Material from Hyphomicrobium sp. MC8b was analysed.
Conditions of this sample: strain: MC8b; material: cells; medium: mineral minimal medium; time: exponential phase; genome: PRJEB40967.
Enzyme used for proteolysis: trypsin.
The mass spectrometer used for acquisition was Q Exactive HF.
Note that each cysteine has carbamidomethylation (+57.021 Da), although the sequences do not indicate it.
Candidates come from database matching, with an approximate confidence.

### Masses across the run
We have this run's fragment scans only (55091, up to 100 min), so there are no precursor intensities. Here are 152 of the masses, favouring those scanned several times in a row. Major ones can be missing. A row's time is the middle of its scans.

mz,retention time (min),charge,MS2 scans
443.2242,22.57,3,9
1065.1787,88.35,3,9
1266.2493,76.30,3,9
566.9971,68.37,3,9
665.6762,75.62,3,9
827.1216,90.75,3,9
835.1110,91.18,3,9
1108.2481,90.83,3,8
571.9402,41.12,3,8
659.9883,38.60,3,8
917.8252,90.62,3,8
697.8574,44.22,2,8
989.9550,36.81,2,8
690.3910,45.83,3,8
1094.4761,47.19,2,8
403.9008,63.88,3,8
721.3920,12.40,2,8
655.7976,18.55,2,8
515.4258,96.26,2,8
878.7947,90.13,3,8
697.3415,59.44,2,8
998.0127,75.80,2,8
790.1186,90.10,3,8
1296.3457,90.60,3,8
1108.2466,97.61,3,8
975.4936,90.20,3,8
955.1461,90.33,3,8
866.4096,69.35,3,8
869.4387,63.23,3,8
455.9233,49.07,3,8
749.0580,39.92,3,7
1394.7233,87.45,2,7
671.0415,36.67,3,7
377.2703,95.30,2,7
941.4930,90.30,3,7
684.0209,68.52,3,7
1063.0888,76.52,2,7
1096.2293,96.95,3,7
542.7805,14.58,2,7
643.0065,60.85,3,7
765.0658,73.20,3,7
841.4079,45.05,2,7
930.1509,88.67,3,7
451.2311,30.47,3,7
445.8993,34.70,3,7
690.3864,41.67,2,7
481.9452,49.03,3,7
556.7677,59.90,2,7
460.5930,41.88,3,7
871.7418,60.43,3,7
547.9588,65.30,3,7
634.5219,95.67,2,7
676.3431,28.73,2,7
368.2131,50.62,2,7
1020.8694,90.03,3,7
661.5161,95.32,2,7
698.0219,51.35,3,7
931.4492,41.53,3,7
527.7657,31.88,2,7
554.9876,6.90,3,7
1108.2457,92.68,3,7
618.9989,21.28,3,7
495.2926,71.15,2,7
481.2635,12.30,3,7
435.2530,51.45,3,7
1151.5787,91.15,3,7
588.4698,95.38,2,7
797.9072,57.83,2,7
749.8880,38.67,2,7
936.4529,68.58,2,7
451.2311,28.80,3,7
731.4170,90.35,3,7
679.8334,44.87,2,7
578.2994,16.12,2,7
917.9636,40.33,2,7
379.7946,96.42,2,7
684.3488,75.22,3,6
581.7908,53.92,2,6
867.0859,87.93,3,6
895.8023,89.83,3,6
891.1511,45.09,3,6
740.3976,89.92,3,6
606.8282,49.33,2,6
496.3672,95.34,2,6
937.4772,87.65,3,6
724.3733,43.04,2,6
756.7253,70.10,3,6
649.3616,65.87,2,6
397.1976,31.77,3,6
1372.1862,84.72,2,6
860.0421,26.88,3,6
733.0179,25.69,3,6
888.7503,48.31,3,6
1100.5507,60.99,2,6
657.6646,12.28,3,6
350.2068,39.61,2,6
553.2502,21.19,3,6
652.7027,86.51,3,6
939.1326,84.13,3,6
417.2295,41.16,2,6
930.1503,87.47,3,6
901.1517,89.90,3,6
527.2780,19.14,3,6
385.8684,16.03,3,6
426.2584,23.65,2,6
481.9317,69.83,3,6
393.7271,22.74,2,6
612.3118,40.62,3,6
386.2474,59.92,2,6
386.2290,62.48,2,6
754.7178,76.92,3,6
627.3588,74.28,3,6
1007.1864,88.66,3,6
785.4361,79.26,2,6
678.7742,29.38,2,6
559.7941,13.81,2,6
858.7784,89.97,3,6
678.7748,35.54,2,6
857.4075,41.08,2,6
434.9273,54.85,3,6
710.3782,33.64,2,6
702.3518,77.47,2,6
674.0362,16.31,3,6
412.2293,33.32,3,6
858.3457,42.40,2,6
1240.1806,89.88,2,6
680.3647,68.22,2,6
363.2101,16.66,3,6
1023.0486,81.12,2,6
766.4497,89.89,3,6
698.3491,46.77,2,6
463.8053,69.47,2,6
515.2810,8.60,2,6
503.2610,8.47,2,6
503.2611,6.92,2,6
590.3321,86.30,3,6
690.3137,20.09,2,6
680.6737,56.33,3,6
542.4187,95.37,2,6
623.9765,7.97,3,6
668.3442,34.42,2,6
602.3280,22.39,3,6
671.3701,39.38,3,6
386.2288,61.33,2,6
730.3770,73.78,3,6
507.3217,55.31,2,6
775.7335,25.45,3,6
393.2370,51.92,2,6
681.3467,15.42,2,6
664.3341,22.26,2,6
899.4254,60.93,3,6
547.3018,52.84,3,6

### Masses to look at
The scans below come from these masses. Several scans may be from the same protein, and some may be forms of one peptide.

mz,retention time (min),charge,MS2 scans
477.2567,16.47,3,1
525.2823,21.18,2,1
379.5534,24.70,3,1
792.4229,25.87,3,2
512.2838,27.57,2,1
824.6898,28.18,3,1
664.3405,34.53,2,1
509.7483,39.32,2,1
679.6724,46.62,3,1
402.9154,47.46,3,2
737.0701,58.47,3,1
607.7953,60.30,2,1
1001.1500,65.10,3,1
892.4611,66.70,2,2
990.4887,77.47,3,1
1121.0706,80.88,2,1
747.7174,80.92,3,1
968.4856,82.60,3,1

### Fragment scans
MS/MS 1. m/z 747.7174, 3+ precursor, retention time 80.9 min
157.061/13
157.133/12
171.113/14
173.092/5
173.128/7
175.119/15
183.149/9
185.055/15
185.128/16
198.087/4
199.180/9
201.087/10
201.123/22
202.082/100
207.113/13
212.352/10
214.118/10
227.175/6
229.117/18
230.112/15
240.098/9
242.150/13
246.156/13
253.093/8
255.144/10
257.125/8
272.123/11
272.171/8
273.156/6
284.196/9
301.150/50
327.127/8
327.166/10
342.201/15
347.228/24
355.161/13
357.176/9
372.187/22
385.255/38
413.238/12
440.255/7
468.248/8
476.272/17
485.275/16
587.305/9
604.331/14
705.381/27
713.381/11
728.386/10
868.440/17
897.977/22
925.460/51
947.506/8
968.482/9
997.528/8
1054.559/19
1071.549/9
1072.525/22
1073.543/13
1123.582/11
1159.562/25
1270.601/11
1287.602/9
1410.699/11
Annotated peaks:
347.228 → y3 +SIK
476.272 → y4 +E
604.331 → y5 +Q
705.381 → y6 +T
868.440 → y7 +Y
925.460 → y8 +G
1072.525 → y9 +F
1159.562 → y10 +S
202.082 → b2 +SN
301.150 → b3 +V
372.187 → b4 +A
485.275 → b5 +L
713.381 → b7 +LD
587.305 → y5-NH3
1270.601 → y11-NH3
185.055 → b2-NH3
355.161 → b4-NH3
468.248 → b5-NH3
273.156 → a3
157.133 → int AL-CO
171.113 → int VA
173.128 → int SI-CO
185.128 → int AL
199.180 → int LL-CO
201.123 → int SI
214.118 → int NV
227.175 → int LL
229.117 → int LD
230.112 → int TQ
242.150 → int LQ
257.125 → int QQ
284.196 → int VAL
342.201 → int LLD
357.176 → int DLQ
413.238 → int ALLD
Leading candidate: SNVALLDLQQSFGYTQESIK (confidence 99%)
Source protein: Glutamate synthase [NADPH] large chain (SAMN04488557_0569, A0A1I7MWJ5, Hyphomicrobium facile)

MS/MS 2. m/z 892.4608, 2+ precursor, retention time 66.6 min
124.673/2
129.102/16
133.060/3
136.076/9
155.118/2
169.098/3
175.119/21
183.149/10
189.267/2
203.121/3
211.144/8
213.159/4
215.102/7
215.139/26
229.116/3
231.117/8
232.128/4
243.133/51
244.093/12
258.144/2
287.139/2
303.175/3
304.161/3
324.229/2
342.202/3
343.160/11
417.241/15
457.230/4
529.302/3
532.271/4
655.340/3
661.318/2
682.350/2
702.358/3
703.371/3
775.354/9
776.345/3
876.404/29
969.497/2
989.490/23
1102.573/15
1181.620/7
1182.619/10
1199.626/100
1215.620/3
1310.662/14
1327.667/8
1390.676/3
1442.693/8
Annotated peaks:
175.119 → y1 +R
304.161 → y2 +E
417.241 → y3 +L
532.271 → y4 +D
661.318 → y5 +E
775.354 → y6 +N
876.404 → y7 +T
989.490 → y8 +L
1102.573 → y9 +I
1199.626 → y10 +P
1327.667 → y11 +Q
1442.693 → y12 +D
243.133 → b2 +LE
342.202 → b3 +V
457.230 → b4 +D
682.350 → b6 +QP
287.139 → y2-NH3
1181.620 → y10-H2O
1310.662 → y11-NH3
655.340 → y11-H2O++
215.139 → a2
183.149 → int PI-CO
211.144 → int PI
215.102 → int VD
229.116 → int EV
244.093 → int DQ
324.229 → int PIL
343.160 → int VDQ
1182.619 → y10-H2O iso1
Leading candidate: LEVDQPILTNEDLER (confidence 99%)
Source protein: a variant or close relative of Glutamate synthase [NADPH] large chain (SAMN04488557_0569, A0A1I7MWJ5, Hyphomicrobium facile)

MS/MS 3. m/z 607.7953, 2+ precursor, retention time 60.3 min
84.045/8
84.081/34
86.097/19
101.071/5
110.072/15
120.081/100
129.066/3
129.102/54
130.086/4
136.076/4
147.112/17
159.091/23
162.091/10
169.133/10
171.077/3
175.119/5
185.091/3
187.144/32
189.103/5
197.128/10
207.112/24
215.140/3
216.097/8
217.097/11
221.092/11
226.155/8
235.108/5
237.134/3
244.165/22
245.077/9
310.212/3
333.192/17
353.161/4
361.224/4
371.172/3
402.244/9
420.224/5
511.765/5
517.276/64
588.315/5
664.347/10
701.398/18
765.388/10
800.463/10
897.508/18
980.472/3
Annotated peaks:
147.112 → y1 +K
333.192 → y2 +W
420.224 → y3 +S
517.276 → y4 +P
664.347 → y5 +F
765.388 → y6 +T
980.472 → y8 +TN
235.108 → b2 +FS
129.102 → y1-H2O
130.086 → y1-NH3
217.097 → b2-H2O
207.112 → a2
185.091 → int PS
216.097 → int TN
353.161 → int PSW-H2O
371.172 → int PSW
84.081 → immonium K-NH3
120.081 → immonium F
159.091 → immonium W
Leading candidate: FSTNTFPSWK (confidence 99%)
Source protein: Glutamate synthase [NADPH] large chain (SAMN04488557_0569, A0A1I7MWJ5, Hyphomicrobium facile)

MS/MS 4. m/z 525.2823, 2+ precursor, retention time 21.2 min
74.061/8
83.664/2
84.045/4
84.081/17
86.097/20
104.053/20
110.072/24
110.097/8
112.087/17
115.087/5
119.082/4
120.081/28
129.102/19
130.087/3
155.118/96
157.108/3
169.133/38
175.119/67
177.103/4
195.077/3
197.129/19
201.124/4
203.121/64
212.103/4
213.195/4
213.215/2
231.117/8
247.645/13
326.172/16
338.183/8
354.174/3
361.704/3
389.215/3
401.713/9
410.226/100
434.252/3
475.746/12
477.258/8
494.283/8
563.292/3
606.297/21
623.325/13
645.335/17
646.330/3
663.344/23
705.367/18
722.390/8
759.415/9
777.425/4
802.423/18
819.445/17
Annotated peaks:
175.119 → y1 +R
494.283 → y3 +YR
623.325 → y4 +E
722.390 → y5 +V
361.704 → y5++
819.445 → y6 +P
410.226 → y6++
475.746 → y7++ +M
231.117 → b2 +VM
157.108 → y1-H2O
477.258 → y3-NH3
606.297 → y4-NH3
705.367 → y5-NH3
802.423 → y6-NH3
401.713 → y6-NH3++
203.121 → a2
169.133 → int PV-CO
197.129 → int PV
326.172 → int PVE
645.335 → int PVEYR
84.045 → immonium E-H2O
104.053 → immonium M
112.087 → immonium R-NH3
Leading candidate: VMPVEYRR (confidence 99%)
Source protein: Glutamate synthase [NADPH] large chain (SAMN04488557_0569, A0A1I7MWJ5, Hyphomicrobium facile)

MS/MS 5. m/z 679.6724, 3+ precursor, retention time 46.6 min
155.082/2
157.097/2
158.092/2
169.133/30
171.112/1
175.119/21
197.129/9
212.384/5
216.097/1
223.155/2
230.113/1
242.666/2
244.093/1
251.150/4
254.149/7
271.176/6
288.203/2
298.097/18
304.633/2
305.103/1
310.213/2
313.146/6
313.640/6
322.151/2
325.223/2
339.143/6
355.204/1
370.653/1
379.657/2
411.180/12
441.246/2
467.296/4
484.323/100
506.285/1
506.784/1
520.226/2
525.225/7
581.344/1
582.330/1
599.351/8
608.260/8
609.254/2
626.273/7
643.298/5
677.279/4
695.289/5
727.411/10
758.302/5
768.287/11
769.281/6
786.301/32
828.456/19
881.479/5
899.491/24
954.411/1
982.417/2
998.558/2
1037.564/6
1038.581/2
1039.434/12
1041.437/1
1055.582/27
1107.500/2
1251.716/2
Annotated peaks:
175.119 → y1 +R
288.203 → y2 +L
484.323 → y4 +PV
242.666 → y4++
599.351 → y5 +D
727.411 → y6 +Q
828.456 → y7 +T
899.491 → y8 +A
998.558 → y9 +V
1055.582 → y10 +G
1251.716 → y12 +PV
298.097 → b2 +CH
411.180 → b3 +L
525.225 → b4 +N
626.273 → b5 +T
313.640 → b5++
786.301 → b6 +C
982.417 → b8 +PV
1039.434 → b9 +G
520.226 → b9++
158.092 → y1-NH3
271.176 → y2-NH3
467.296 → y4-NH3
581.344 → y5-H2O
582.330 → y5-NH3
355.204 → y6-H2O++
881.479 → y8-H2O
441.246 → y8-H2O++
1037.564 → y10-H2O
608.260 → b5-H2O
304.633 → b5-H2O++
768.287 → b6-H2O
769.281 → b6-NH3
758.302 → a6
157.097 → int VG
169.133 → int PV-CO
171.112 → int VA
197.129 → int PV
216.097 → int NT
223.155 → int HL-CO
230.113 → int TQ
244.093 → int QD
251.150 → int HL
254.149 → int PVG
310.213 → int PVL
Leading candidate: CHLNTCPVGVATQDPVLR (confidence 99%)
Source protein: Glutamate synthase [NADPH] large chain (SAMN04488557_0569, A0A1I7MWJ5, Hyphomicrobium facile)

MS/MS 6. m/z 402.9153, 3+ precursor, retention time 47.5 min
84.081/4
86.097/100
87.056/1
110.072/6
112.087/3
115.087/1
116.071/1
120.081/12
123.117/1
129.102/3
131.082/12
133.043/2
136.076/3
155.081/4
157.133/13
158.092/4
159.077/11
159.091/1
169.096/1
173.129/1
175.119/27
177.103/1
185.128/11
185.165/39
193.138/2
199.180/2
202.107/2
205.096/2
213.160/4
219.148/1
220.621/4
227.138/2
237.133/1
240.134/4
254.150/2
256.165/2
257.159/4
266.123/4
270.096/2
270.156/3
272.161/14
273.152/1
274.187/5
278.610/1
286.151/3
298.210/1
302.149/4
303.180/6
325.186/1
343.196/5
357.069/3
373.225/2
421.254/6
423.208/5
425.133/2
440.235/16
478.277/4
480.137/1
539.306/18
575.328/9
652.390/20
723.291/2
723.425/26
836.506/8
Annotated peaks:
175.119 → y1 +R
303.180 → y2 +Q
440.235 → y3 +H
220.621 → y3++
539.306 → y4 +V
270.156 → y4++
652.390 → y5 +L
723.425 → y6 +A
836.506 → y7 +L
213.160 → b2 +LV
158.092 → y1-NH3
286.151 → y2-NH3
423.208 → y3-NH3
185.165 → a2
131.082 → int SA-CO
157.133 → int AL-CO
159.077 → int SA
185.128 → int AL
237.133 → int VH
254.150 → int SAL-H2O
256.165 → int ALA
266.123 → int HQ
272.161 → int SAL
298.210 → int LAL
343.196 → int SALA
421.254 → int ALVH
478.277 → int LVHQ
86.097 → immonium L/I
110.072 → immonium H
112.087 → immonium R-NH3
Leading candidate: LVSALALVHQR (confidence 99%)
Source protein: Glutamate synthase [NADPH] large chain (SAMN04488557_0569, A0A1I7MWJ5, Hyphomicrobium facile)

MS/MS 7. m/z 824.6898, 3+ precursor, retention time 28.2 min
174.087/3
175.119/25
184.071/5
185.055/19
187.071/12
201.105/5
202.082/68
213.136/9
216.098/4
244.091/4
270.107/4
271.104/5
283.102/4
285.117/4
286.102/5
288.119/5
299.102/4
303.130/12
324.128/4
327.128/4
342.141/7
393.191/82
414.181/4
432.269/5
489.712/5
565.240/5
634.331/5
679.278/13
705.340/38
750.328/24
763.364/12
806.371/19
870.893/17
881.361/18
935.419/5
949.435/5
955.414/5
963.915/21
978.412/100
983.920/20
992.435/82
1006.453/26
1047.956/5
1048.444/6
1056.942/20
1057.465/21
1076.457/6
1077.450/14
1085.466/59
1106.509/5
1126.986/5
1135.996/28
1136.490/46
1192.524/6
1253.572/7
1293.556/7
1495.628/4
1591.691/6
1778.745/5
Annotated peaks:
175.119 → y1 +R
393.191 → y3 +SM
565.240 → y5 +GD
679.278 → y6 +N
750.328 → y7 +A
881.361 → y8 +M
978.412 → y9 +P
489.712 → y9++
1106.509 → y10 +K
1253.572 → y11 +F
705.340 → y12++ +R
806.371 → y14++ +SD
870.893 → y15++ +E
935.419 → y16++ +E
963.915 → y17++ +G
992.435 → y18++ +G
1056.942 → y19++ +E
1085.466 → y20++ +G
1135.996 → y21++ +T
202.082 → b2 +SN
303.130 → b3 +T
1591.691 → b15
955.414 → y17-NH3++
983.920 → y18-NH3++
1047.956 → y19-H2O++
1048.444 → y19-NH3++
1076.457 → y20-H2O++
1126.986 → y21-H2O++
184.071 → b2-H2O
185.055 → b2-NH3
285.117 → b3-H2O
286.102 → b3-NH3
342.141 → b4-H2O
174.087 → a2
187.071 → int GE
216.098 → int NT
244.091 → int GEG
270.107 → int TGE-H2O
288.119 → int TGE
414.181 → int PMAN
432.269 → int RFK
1136.490 → y21++ iso1
Leading candidate: SNTGEGGEESDRFKPMANGDSMR (confidence 99%)
Source protein: Glutamate synthase [NADPH] large chain (SAMN04488557_0569, A0A1I7MWJ5, Hyphomicrobium facile)

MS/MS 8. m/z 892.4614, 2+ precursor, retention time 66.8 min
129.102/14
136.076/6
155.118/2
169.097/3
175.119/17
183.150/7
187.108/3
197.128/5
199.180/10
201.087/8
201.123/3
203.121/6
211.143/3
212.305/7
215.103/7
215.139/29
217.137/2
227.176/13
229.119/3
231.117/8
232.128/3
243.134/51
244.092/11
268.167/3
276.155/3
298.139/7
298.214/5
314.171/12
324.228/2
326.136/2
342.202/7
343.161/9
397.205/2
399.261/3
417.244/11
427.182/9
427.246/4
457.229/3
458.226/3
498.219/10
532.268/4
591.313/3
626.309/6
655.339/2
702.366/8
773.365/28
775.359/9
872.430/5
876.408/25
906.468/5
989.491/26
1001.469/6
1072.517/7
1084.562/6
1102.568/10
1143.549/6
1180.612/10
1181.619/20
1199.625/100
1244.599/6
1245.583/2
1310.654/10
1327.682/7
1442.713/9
Same precursor as scan 2 and at about the same time. Shared peaks include that scan's y4, y6, y7, y8, y9, y10, y11 and y12.
Annotated peaks:
175.119 → y1 +R
417.244 → y3 +LE
532.268 → y4 +D
775.359 → y6 +NE
876.408 → y7 +T
989.491 → y8 +L
1102.568 → y9 +I
1199.625 → y10 +P
1327.682 → y11 +Q
1442.713 → y12 +D
243.134 → b2 +LE
342.202 → b3 +V
457.229 → b4 +D
1084.562 → y9-H2O
1181.619 → y10-H2O
591.313 → y10-H2O++
1310.654 → y11-NH3
655.339 → y11-H2O++
215.139 → a2
183.150 → int PI-CO
187.108 → int VD-CO
199.180 → int IL-CO
201.123 → int EV-CO
211.143 → int PI
215.103 → int VD
227.176 → int IL
229.119 → int EV
244.092 → int DQ
324.228 → int PIL
343.161 → int VDQ
458.226 → int LTNE
Leading candidate: LEVDQPILTNEDLER (confidence 99%)
Source protein: a variant or close relative of Glutamate synthase [NADPH] large chain (SAMN04488557_0569, A0A1I7MWJ5, Hyphomicrobium facile)

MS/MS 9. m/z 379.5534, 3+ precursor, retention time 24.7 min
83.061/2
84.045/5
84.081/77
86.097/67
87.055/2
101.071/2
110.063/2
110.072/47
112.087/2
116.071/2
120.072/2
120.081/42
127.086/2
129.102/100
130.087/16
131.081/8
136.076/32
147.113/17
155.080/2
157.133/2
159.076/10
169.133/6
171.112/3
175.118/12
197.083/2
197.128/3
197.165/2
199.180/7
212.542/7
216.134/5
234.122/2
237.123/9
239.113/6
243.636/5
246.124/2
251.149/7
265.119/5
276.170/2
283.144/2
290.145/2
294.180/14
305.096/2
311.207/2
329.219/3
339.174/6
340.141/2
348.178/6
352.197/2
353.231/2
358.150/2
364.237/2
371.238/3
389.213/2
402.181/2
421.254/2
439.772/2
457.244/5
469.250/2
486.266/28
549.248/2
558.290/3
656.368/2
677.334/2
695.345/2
Annotated peaks:
147.113 → y1 +K
294.180 → y2 +F
457.244 → y3 +Y
558.290 → y4 +T
695.345 → y5 +H
348.178 → y5++
216.134 → b2 +SK
329.219 → b3 +L
129.102 → y1-H2O
130.087 → y1-NH3
276.170 → y2-H2O
677.334 → y5-H2O
339.174 → y5-H2O++
311.207 → b3-H2O
237.123 → int TY-CO
239.113 → int HT
251.149 → int LH
265.119 → int TY
352.197 → int LHT
549.248 → int HTYF
84.081 → immonium K-NH3
86.097 → immonium L/I
110.072 → immonium H
120.081 → immonium F
136.076 → immonium Y
Leading candidate: SKLLHTYFK (confidence 99%)
Source protein: Glutamate synthase [NADPH] large chain (SAMN04488557_0569, A0A1I7MWJ5, Hyphomicrobium facile)

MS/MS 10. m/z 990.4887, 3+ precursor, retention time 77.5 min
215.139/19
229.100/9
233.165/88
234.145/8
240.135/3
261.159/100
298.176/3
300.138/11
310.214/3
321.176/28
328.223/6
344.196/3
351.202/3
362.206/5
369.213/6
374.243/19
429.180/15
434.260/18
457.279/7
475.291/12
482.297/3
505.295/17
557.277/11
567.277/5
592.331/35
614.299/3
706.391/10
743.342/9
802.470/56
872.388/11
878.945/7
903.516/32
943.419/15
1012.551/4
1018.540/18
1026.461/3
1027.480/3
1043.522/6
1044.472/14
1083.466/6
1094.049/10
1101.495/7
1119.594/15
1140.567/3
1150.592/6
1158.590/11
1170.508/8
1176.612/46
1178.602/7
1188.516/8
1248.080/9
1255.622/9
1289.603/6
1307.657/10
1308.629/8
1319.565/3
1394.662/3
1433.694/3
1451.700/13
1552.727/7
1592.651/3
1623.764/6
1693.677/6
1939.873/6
Annotated peaks:
234.145 → y2 +SK
321.176 → y3 +S
434.260 → y4 +L
505.295 → y5 +A
592.331 → y6 +S
802.470 → y8 +PI
903.516 → y9 +T
1018.540 → y10 +D
1119.594 → y11 +T
1176.612 → y12 +G
1307.657 → y13 +M
1394.662 → y14 +S
1451.700 → y15 +G
1623.764 → y17 +AT
1248.080 → y25++
261.159 → b2 +FL
374.243 → b3 +L
475.291 → b4 +T
1158.590 → y12-H2O
1433.694 → y15-H2O
1289.603 → y26-H2O++
457.279 → b4-H2O
233.165 → a2
215.139 → int LT
229.100 → int PM
298.176 → int PIS
300.138 → int PMA
310.214 → int LLT-H2O
328.223 → int LLT
369.213 → int PISA
429.180 → int PMAE
482.297 → int PISAL
557.277 → int PMAEK
614.299 → int PMAEKG
Leading candidate: FLLTPMAEKGEEATGSMGTDTPISALSSK (confidence 99%)
Source protein: Glutamate synthase [NADPH] large chain (SAMN04488557_0569, A0A1I7MWJ5, Hyphomicrobium facile)

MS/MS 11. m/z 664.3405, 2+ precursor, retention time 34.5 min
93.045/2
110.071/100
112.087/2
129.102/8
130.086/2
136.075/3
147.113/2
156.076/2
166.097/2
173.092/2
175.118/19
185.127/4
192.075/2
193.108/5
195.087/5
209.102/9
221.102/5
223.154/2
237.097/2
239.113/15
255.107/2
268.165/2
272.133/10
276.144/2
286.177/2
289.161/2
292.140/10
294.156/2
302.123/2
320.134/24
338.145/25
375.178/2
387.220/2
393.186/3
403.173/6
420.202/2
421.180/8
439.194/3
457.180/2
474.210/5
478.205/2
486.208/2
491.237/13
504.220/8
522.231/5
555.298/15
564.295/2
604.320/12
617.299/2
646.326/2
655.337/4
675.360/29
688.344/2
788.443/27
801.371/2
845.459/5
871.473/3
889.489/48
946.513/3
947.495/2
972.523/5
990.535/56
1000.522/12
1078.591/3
Annotated peaks:
175.118 → y1 +R
289.161 → y2 +N
420.202 → y3 +M
491.237 → y4 +A
604.320 → y5 +I
675.360 → y6 +A
788.443 → y7 +L
889.489 → y8 +T
990.535 → y9 +T
564.295 → y10++ +H
338.145 → b3 +EAH
439.194 → b4 +T
272.133 → y2-NH3
403.173 → y3-NH3
474.210 → y4-NH3
871.473 → y8-H2O
972.523 → y9-H2O
555.298 → y10-H2O++
320.134 → b3-H2O
421.180 → b4-H2O
522.231 → b5-H2O
173.092 → a2
655.337 → precursor-H2O++
185.127 → int LA
209.102 → int AH
221.102 → int HT-H2O
239.113 → int HT
268.165 → int TLA-H2O
286.177 → int TLA
387.220 → int TTLA
110.071 → immonium H
112.087 → immonium R-NH3
Leading candidate: EAHTTLAIAMNR (confidence 99%)
Source protein: Glutamate synthase [NADPH] large chain (SAMN04488557_0569, A0A1I7MWJ5, Hyphomicrobium facile)

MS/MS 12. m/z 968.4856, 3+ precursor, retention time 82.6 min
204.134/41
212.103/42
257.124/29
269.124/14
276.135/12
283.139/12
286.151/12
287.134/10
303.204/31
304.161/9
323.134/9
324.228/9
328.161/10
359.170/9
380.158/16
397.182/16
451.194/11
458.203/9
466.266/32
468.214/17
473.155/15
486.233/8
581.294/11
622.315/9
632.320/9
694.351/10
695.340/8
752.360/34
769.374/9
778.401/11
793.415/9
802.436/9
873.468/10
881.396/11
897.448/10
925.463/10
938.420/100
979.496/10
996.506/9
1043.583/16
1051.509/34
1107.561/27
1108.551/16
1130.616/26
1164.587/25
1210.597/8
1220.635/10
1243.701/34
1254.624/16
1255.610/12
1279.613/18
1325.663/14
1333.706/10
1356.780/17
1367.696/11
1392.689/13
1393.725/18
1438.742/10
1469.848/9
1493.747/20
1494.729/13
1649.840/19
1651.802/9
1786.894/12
Annotated peaks: no assignments
Leading candidate: no reliable match

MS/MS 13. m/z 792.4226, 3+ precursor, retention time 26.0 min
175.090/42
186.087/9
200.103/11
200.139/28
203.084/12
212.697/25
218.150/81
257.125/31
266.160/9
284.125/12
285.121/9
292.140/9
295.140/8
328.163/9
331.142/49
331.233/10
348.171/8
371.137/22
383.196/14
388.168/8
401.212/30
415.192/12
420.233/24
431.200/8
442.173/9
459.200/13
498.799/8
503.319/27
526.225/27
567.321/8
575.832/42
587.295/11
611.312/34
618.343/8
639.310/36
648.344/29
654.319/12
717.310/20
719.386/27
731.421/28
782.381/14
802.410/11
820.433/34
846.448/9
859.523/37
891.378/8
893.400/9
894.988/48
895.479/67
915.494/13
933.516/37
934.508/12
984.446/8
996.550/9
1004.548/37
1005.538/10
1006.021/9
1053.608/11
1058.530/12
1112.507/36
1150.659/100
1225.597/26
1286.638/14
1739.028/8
Annotated peaks: no assignments
Leading candidate: none found

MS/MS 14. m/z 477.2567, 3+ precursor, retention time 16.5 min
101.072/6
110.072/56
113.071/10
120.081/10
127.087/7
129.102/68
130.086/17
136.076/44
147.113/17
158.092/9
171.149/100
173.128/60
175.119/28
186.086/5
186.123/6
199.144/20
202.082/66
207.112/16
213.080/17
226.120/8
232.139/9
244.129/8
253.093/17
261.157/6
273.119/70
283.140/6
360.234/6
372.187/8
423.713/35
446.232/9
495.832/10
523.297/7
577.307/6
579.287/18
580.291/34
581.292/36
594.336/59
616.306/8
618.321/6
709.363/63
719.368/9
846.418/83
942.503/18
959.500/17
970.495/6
Annotated peaks:
175.119 → y1 +R
232.139 → y2 +G
360.234 → y3 +K
523.297 → y4 +Y
594.336 → y5 +A
709.363 → y6 +D
846.418 → y7 +H
423.713 → y7++
959.500 → y8 +I
616.306 → y11++ +SNA
199.144 → b2 +VV
158.092 → y1-NH3
577.307 → y5-NH3
171.149 → a2
186.086 → int NA
186.123 → int KG
202.082 → int SN
253.093 → int HD
273.119 → int SNA
372.187 → int VSNA
110.072 → immonium H
136.076 → immonium Y
Leading candidate: VVSNAIHDAYKGR (confidence 99%)
Source protein: Glutamate synthase [NADPH] large chain (SAMN04488557_0569, A0A1I7MWJ5, Hyphomicrobium facile)

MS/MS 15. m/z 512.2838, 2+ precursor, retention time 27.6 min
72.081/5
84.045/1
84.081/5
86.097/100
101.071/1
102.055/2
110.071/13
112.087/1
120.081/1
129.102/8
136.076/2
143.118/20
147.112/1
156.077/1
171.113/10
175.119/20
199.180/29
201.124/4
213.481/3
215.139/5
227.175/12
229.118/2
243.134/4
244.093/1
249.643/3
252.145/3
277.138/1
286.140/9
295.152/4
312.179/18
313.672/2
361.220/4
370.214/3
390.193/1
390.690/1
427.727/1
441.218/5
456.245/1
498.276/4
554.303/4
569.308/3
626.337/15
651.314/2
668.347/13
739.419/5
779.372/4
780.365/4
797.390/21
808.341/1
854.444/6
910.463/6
Annotated peaks:
175.119 → y1 +R
312.179 → y2 +H
441.218 → y3 +E
554.303 → y4 +L
668.347 → y5 +N
797.390 → y6 +E
227.175 → b2 +IL
295.152 → y2-NH3
651.314 → y5-NH3
779.372 → y6-H2O
780.365 → y6-NH3
390.193 → y6-H2O++
199.180 → a2
215.139 → int LE-CO
243.134 → int LE
244.093 → int EN
84.045 → immonium E-H2O
86.097 → immonium L/I
102.055 → immonium E
110.071 → immonium H
112.087 → immonium R-NH3
Leading candidate: ILENLEHR (confidence 99%)
Source protein: Glutamate synthase [NADPH] large chain (SAMN04488557_0569, A0A1I7MWJ5, Hyphomicrobium facile)

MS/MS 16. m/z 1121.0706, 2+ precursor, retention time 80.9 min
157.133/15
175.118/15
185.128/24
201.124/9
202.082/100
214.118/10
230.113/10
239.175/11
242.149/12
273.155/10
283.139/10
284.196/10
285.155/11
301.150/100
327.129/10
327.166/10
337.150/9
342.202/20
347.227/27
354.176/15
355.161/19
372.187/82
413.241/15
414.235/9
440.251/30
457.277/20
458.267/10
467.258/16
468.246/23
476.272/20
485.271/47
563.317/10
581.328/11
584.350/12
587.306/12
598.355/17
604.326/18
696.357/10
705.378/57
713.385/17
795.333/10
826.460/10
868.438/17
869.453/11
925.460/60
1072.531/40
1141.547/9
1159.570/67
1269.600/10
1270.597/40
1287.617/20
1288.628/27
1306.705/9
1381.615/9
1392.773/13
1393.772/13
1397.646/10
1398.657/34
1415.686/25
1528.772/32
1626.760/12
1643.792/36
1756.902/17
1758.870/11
Same neutral mass as scan 1, in a different charge state and at about the same time. Shared peaks include that scan's y3, y4, y5, y6, y7, y8, y9 and y10.
Annotated peaks:
347.227 → y3 +SIK
476.272 → y4 +E
604.326 → y5 +Q
705.378 → y6 +T
868.438 → y7 +Y
925.460 → y8 +G
1072.531 → y9 +F
1159.570 → y10 +S
1287.617 → y11 +Q
1415.686 → y12 +Q
1528.772 → y13 +L
1643.792 → y14 +D
202.082 → b2 +SN
301.150 → b3 +V
372.187 → b4 +A
485.271 → b5 +L
598.355 → b6 +L
713.385 → b7 +D
826.460 → b8 +L
458.267 → y4-H2O
587.306 → y5-NH3
1141.547 → y10-H2O
1269.600 → y11-H2O
1270.597 → y11-NH3
1397.646 → y12-H2O
1398.657 → y12-NH3
1626.760 → y14-NH3
283.139 → b3-H2O
354.176 → b4-H2O
355.161 → b4-NH3
467.258 → b5-H2O
468.246 → b5-NH3
581.328 → b6-NH3
696.357 → b7-NH3
273.155 → a3
457.277 → a5
157.133 → int AL-CO
185.128 → int AL
201.124 → int SI
214.118 → int NV
230.113 → int TQ
242.149 → int LQ
284.196 → int VAL
285.155 → int NVA
342.202 → int LLD
413.241 → int ALLD
1288.628 → y11 iso1
Leading candidate: SNVALLDLQQSFGYTQESIK (confidence 99%)
Source protein: Glutamate synthase [NADPH] large chain (SAMN04488557_0569, A0A1I7MWJ5, Hyphomicrobium facile)

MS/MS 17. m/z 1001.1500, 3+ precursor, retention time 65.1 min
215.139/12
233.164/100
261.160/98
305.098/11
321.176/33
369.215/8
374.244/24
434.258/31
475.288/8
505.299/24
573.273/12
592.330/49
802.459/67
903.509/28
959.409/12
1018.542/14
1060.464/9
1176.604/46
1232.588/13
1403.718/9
Against scan 10, this peptide measures about 31.98 Da heavier. The peaks in common include that scan's y3, y4, y5, y6, y8, y9, y10 and y12.
Annotated peaks:
321.176 → y3 +SSK
434.258 → y4 +L
505.299 → y5 +A
592.330 → y6 +S
802.459 → y8 +PI
903.509 → y9 +T
1018.542 → y10 +D
1176.604 → y12 +GT
261.160 → b2 +FL
374.244 → b3 +L
475.288 → b4 +T
233.164 → a2
215.139 → int LT
369.215 → int PISA
Leading candidate: FLLTPM(ox)AEKGEEATGSM(ox)GTDTPISALSSK (confidence 90%)
Source protein: Glutamate synthase [NADPH] large chain (SAMN04488557_0569, A0A1I7MWJ5, Hyphomicrobium facile)

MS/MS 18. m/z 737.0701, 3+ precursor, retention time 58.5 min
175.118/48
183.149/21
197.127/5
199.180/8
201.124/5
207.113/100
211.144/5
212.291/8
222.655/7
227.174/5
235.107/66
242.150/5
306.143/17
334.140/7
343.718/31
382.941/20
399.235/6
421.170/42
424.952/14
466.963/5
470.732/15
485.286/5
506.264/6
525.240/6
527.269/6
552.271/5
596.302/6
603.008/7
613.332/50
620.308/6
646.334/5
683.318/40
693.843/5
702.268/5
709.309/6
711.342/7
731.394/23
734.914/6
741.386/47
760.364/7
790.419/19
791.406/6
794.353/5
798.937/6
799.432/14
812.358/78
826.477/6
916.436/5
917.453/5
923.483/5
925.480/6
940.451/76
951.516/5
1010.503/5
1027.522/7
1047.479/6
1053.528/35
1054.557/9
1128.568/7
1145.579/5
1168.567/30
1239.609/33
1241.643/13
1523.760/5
Annotated peaks:
175.118 → y1 +R
222.655 → y3++ +RI
343.718 → y5++ +LE
1145.579 → y9
734.914 → y12++ +PIL
798.937 → y13++ +Q
399.235 → b3 +RLE
613.332 → b5 +VD
741.386 → b6 +Q
951.516 → b8 +PI
1523.760 → b13
1027.522 → y8-NH3
1128.568 → y9-NH3
1241.643 → y10-NH3
790.419 → y13-NH3++
596.302 → b5-NH3
731.394 → precursor-NH3+++
Leading candidate: RLEVDQPILTNEDLERIR (confidence 90%)
Source protein: a variant or close relative of Glutamate synthase [NADPH] large chain (SAMN04488557_0569, A0A1I7MWJ5, Hyphomicrobium facile)

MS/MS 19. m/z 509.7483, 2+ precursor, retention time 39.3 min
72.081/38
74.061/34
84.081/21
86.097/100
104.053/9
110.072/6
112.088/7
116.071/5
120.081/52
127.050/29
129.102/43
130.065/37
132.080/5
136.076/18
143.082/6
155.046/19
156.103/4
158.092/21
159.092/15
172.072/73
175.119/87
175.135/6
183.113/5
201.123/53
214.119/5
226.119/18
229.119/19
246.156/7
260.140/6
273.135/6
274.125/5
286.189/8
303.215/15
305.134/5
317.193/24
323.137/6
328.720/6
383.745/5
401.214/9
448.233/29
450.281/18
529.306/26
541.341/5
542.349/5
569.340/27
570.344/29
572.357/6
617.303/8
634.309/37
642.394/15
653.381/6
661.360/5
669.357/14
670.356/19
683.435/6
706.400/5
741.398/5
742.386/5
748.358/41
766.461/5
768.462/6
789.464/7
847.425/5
Annotated peaks:
175.119 → y1 +R
246.156 → y2 +A
317.193 → y3 +A
448.233 → y4 +M
634.309 → y5 +W
748.358 → y6 +N
847.425 → y7 +V
172.072 → b2 +GN
158.092 → y1-NH3
155.046 → b2-NH3
72.081 → immonium V
104.053 → immonium M
112.088 → immonium R-NH3
159.092 → immonium W
Leading candidate: GNVNWMAAR (confidence 99%)
Source protein: Glutamate synthase [NADPH] large chain (SAMN04488557_0569, A0A1I7MWJ5, Hyphomicrobium facile)

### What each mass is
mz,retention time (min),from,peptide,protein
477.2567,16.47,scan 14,VVSNAIHDAYKGR,Glutamate synthase [NADPH] large chain (A0A1I7MWJ5)
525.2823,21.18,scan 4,VMPVEYRR,Glutamate synthase [NADPH] large chain (A0A1I7MWJ5)
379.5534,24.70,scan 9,SKLLHTYFK,Glutamate synthase [NADPH] large chain (A0A1I7MWJ5)
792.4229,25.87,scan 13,no label,-
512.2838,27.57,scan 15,ILENLEHR,Glutamate synthase [NADPH] large chain (A0A1I7MWJ5)
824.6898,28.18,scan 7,SNTGEGGEESDRFKPMANGDSMR,Glutamate synthase [NADPH] large chain (A0A1I7MWJ5)
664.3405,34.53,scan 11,EAHTTLAIAMNR,Glutamate synthase [NADPH] large chain (A0A1I7MWJ5)
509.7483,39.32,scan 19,GNVNWMAAR,Glutamate synthase [NADPH] large chain (A0A1I7MWJ5)
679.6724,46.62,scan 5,CHLNTCPVGVATQDPVLR,Glutamate synthase [NADPH] large chain (A0A1I7MWJ5)
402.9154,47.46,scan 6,LVSALALVHQR,Glutamate synthase [NADPH] large chain (A0A1I7MWJ5)
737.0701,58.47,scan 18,RLEVDQPILTNEDLERIR,a variant or close relative of Glutamate synthase [NADPH] large chain (A0A1I7MWJ5)
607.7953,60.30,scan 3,FSTNTFPSWK,Glutamate synthase [NADPH] large chain (A0A1I7MWJ5)
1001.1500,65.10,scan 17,FLLTPM(ox)AEKGEEATGSM(ox)GTDTPISALSSK,Glutamate synthase [NADPH] large chain (A0A1I7MWJ5)
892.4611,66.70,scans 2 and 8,LEVDQPILTNEDLER,a variant or close relative of Glutamate synthase [NADPH] large chain (A0A1I7MWJ5)
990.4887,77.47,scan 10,FLLTPMAEKGEEATGSMGTDTPISALSSK,Glutamate synthase [NADPH] large chain (A0A1I7MWJ5)
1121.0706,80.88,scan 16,SNVALLDLQQSFGYTQESIK,Glutamate synthase [NADPH] large chain (A0A1I7MWJ5)
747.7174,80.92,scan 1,SNVALLDLQQSFGYTQESIK,Glutamate synthase [NADPH] large chain (A0A1I7MWJ5)
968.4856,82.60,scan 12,no label,-

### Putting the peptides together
- Scans 1, 2, 3, 4, 5, 6, 7, 8, 9, 10, 11, 14, 15, 16, 17, 18 and 19: 14 peptides of Glutamate synthase [NADPH] large chain (SAMN04488557_0569, A0A1I7MWJ5, Hyphomicrobium facile) or of its close relatives.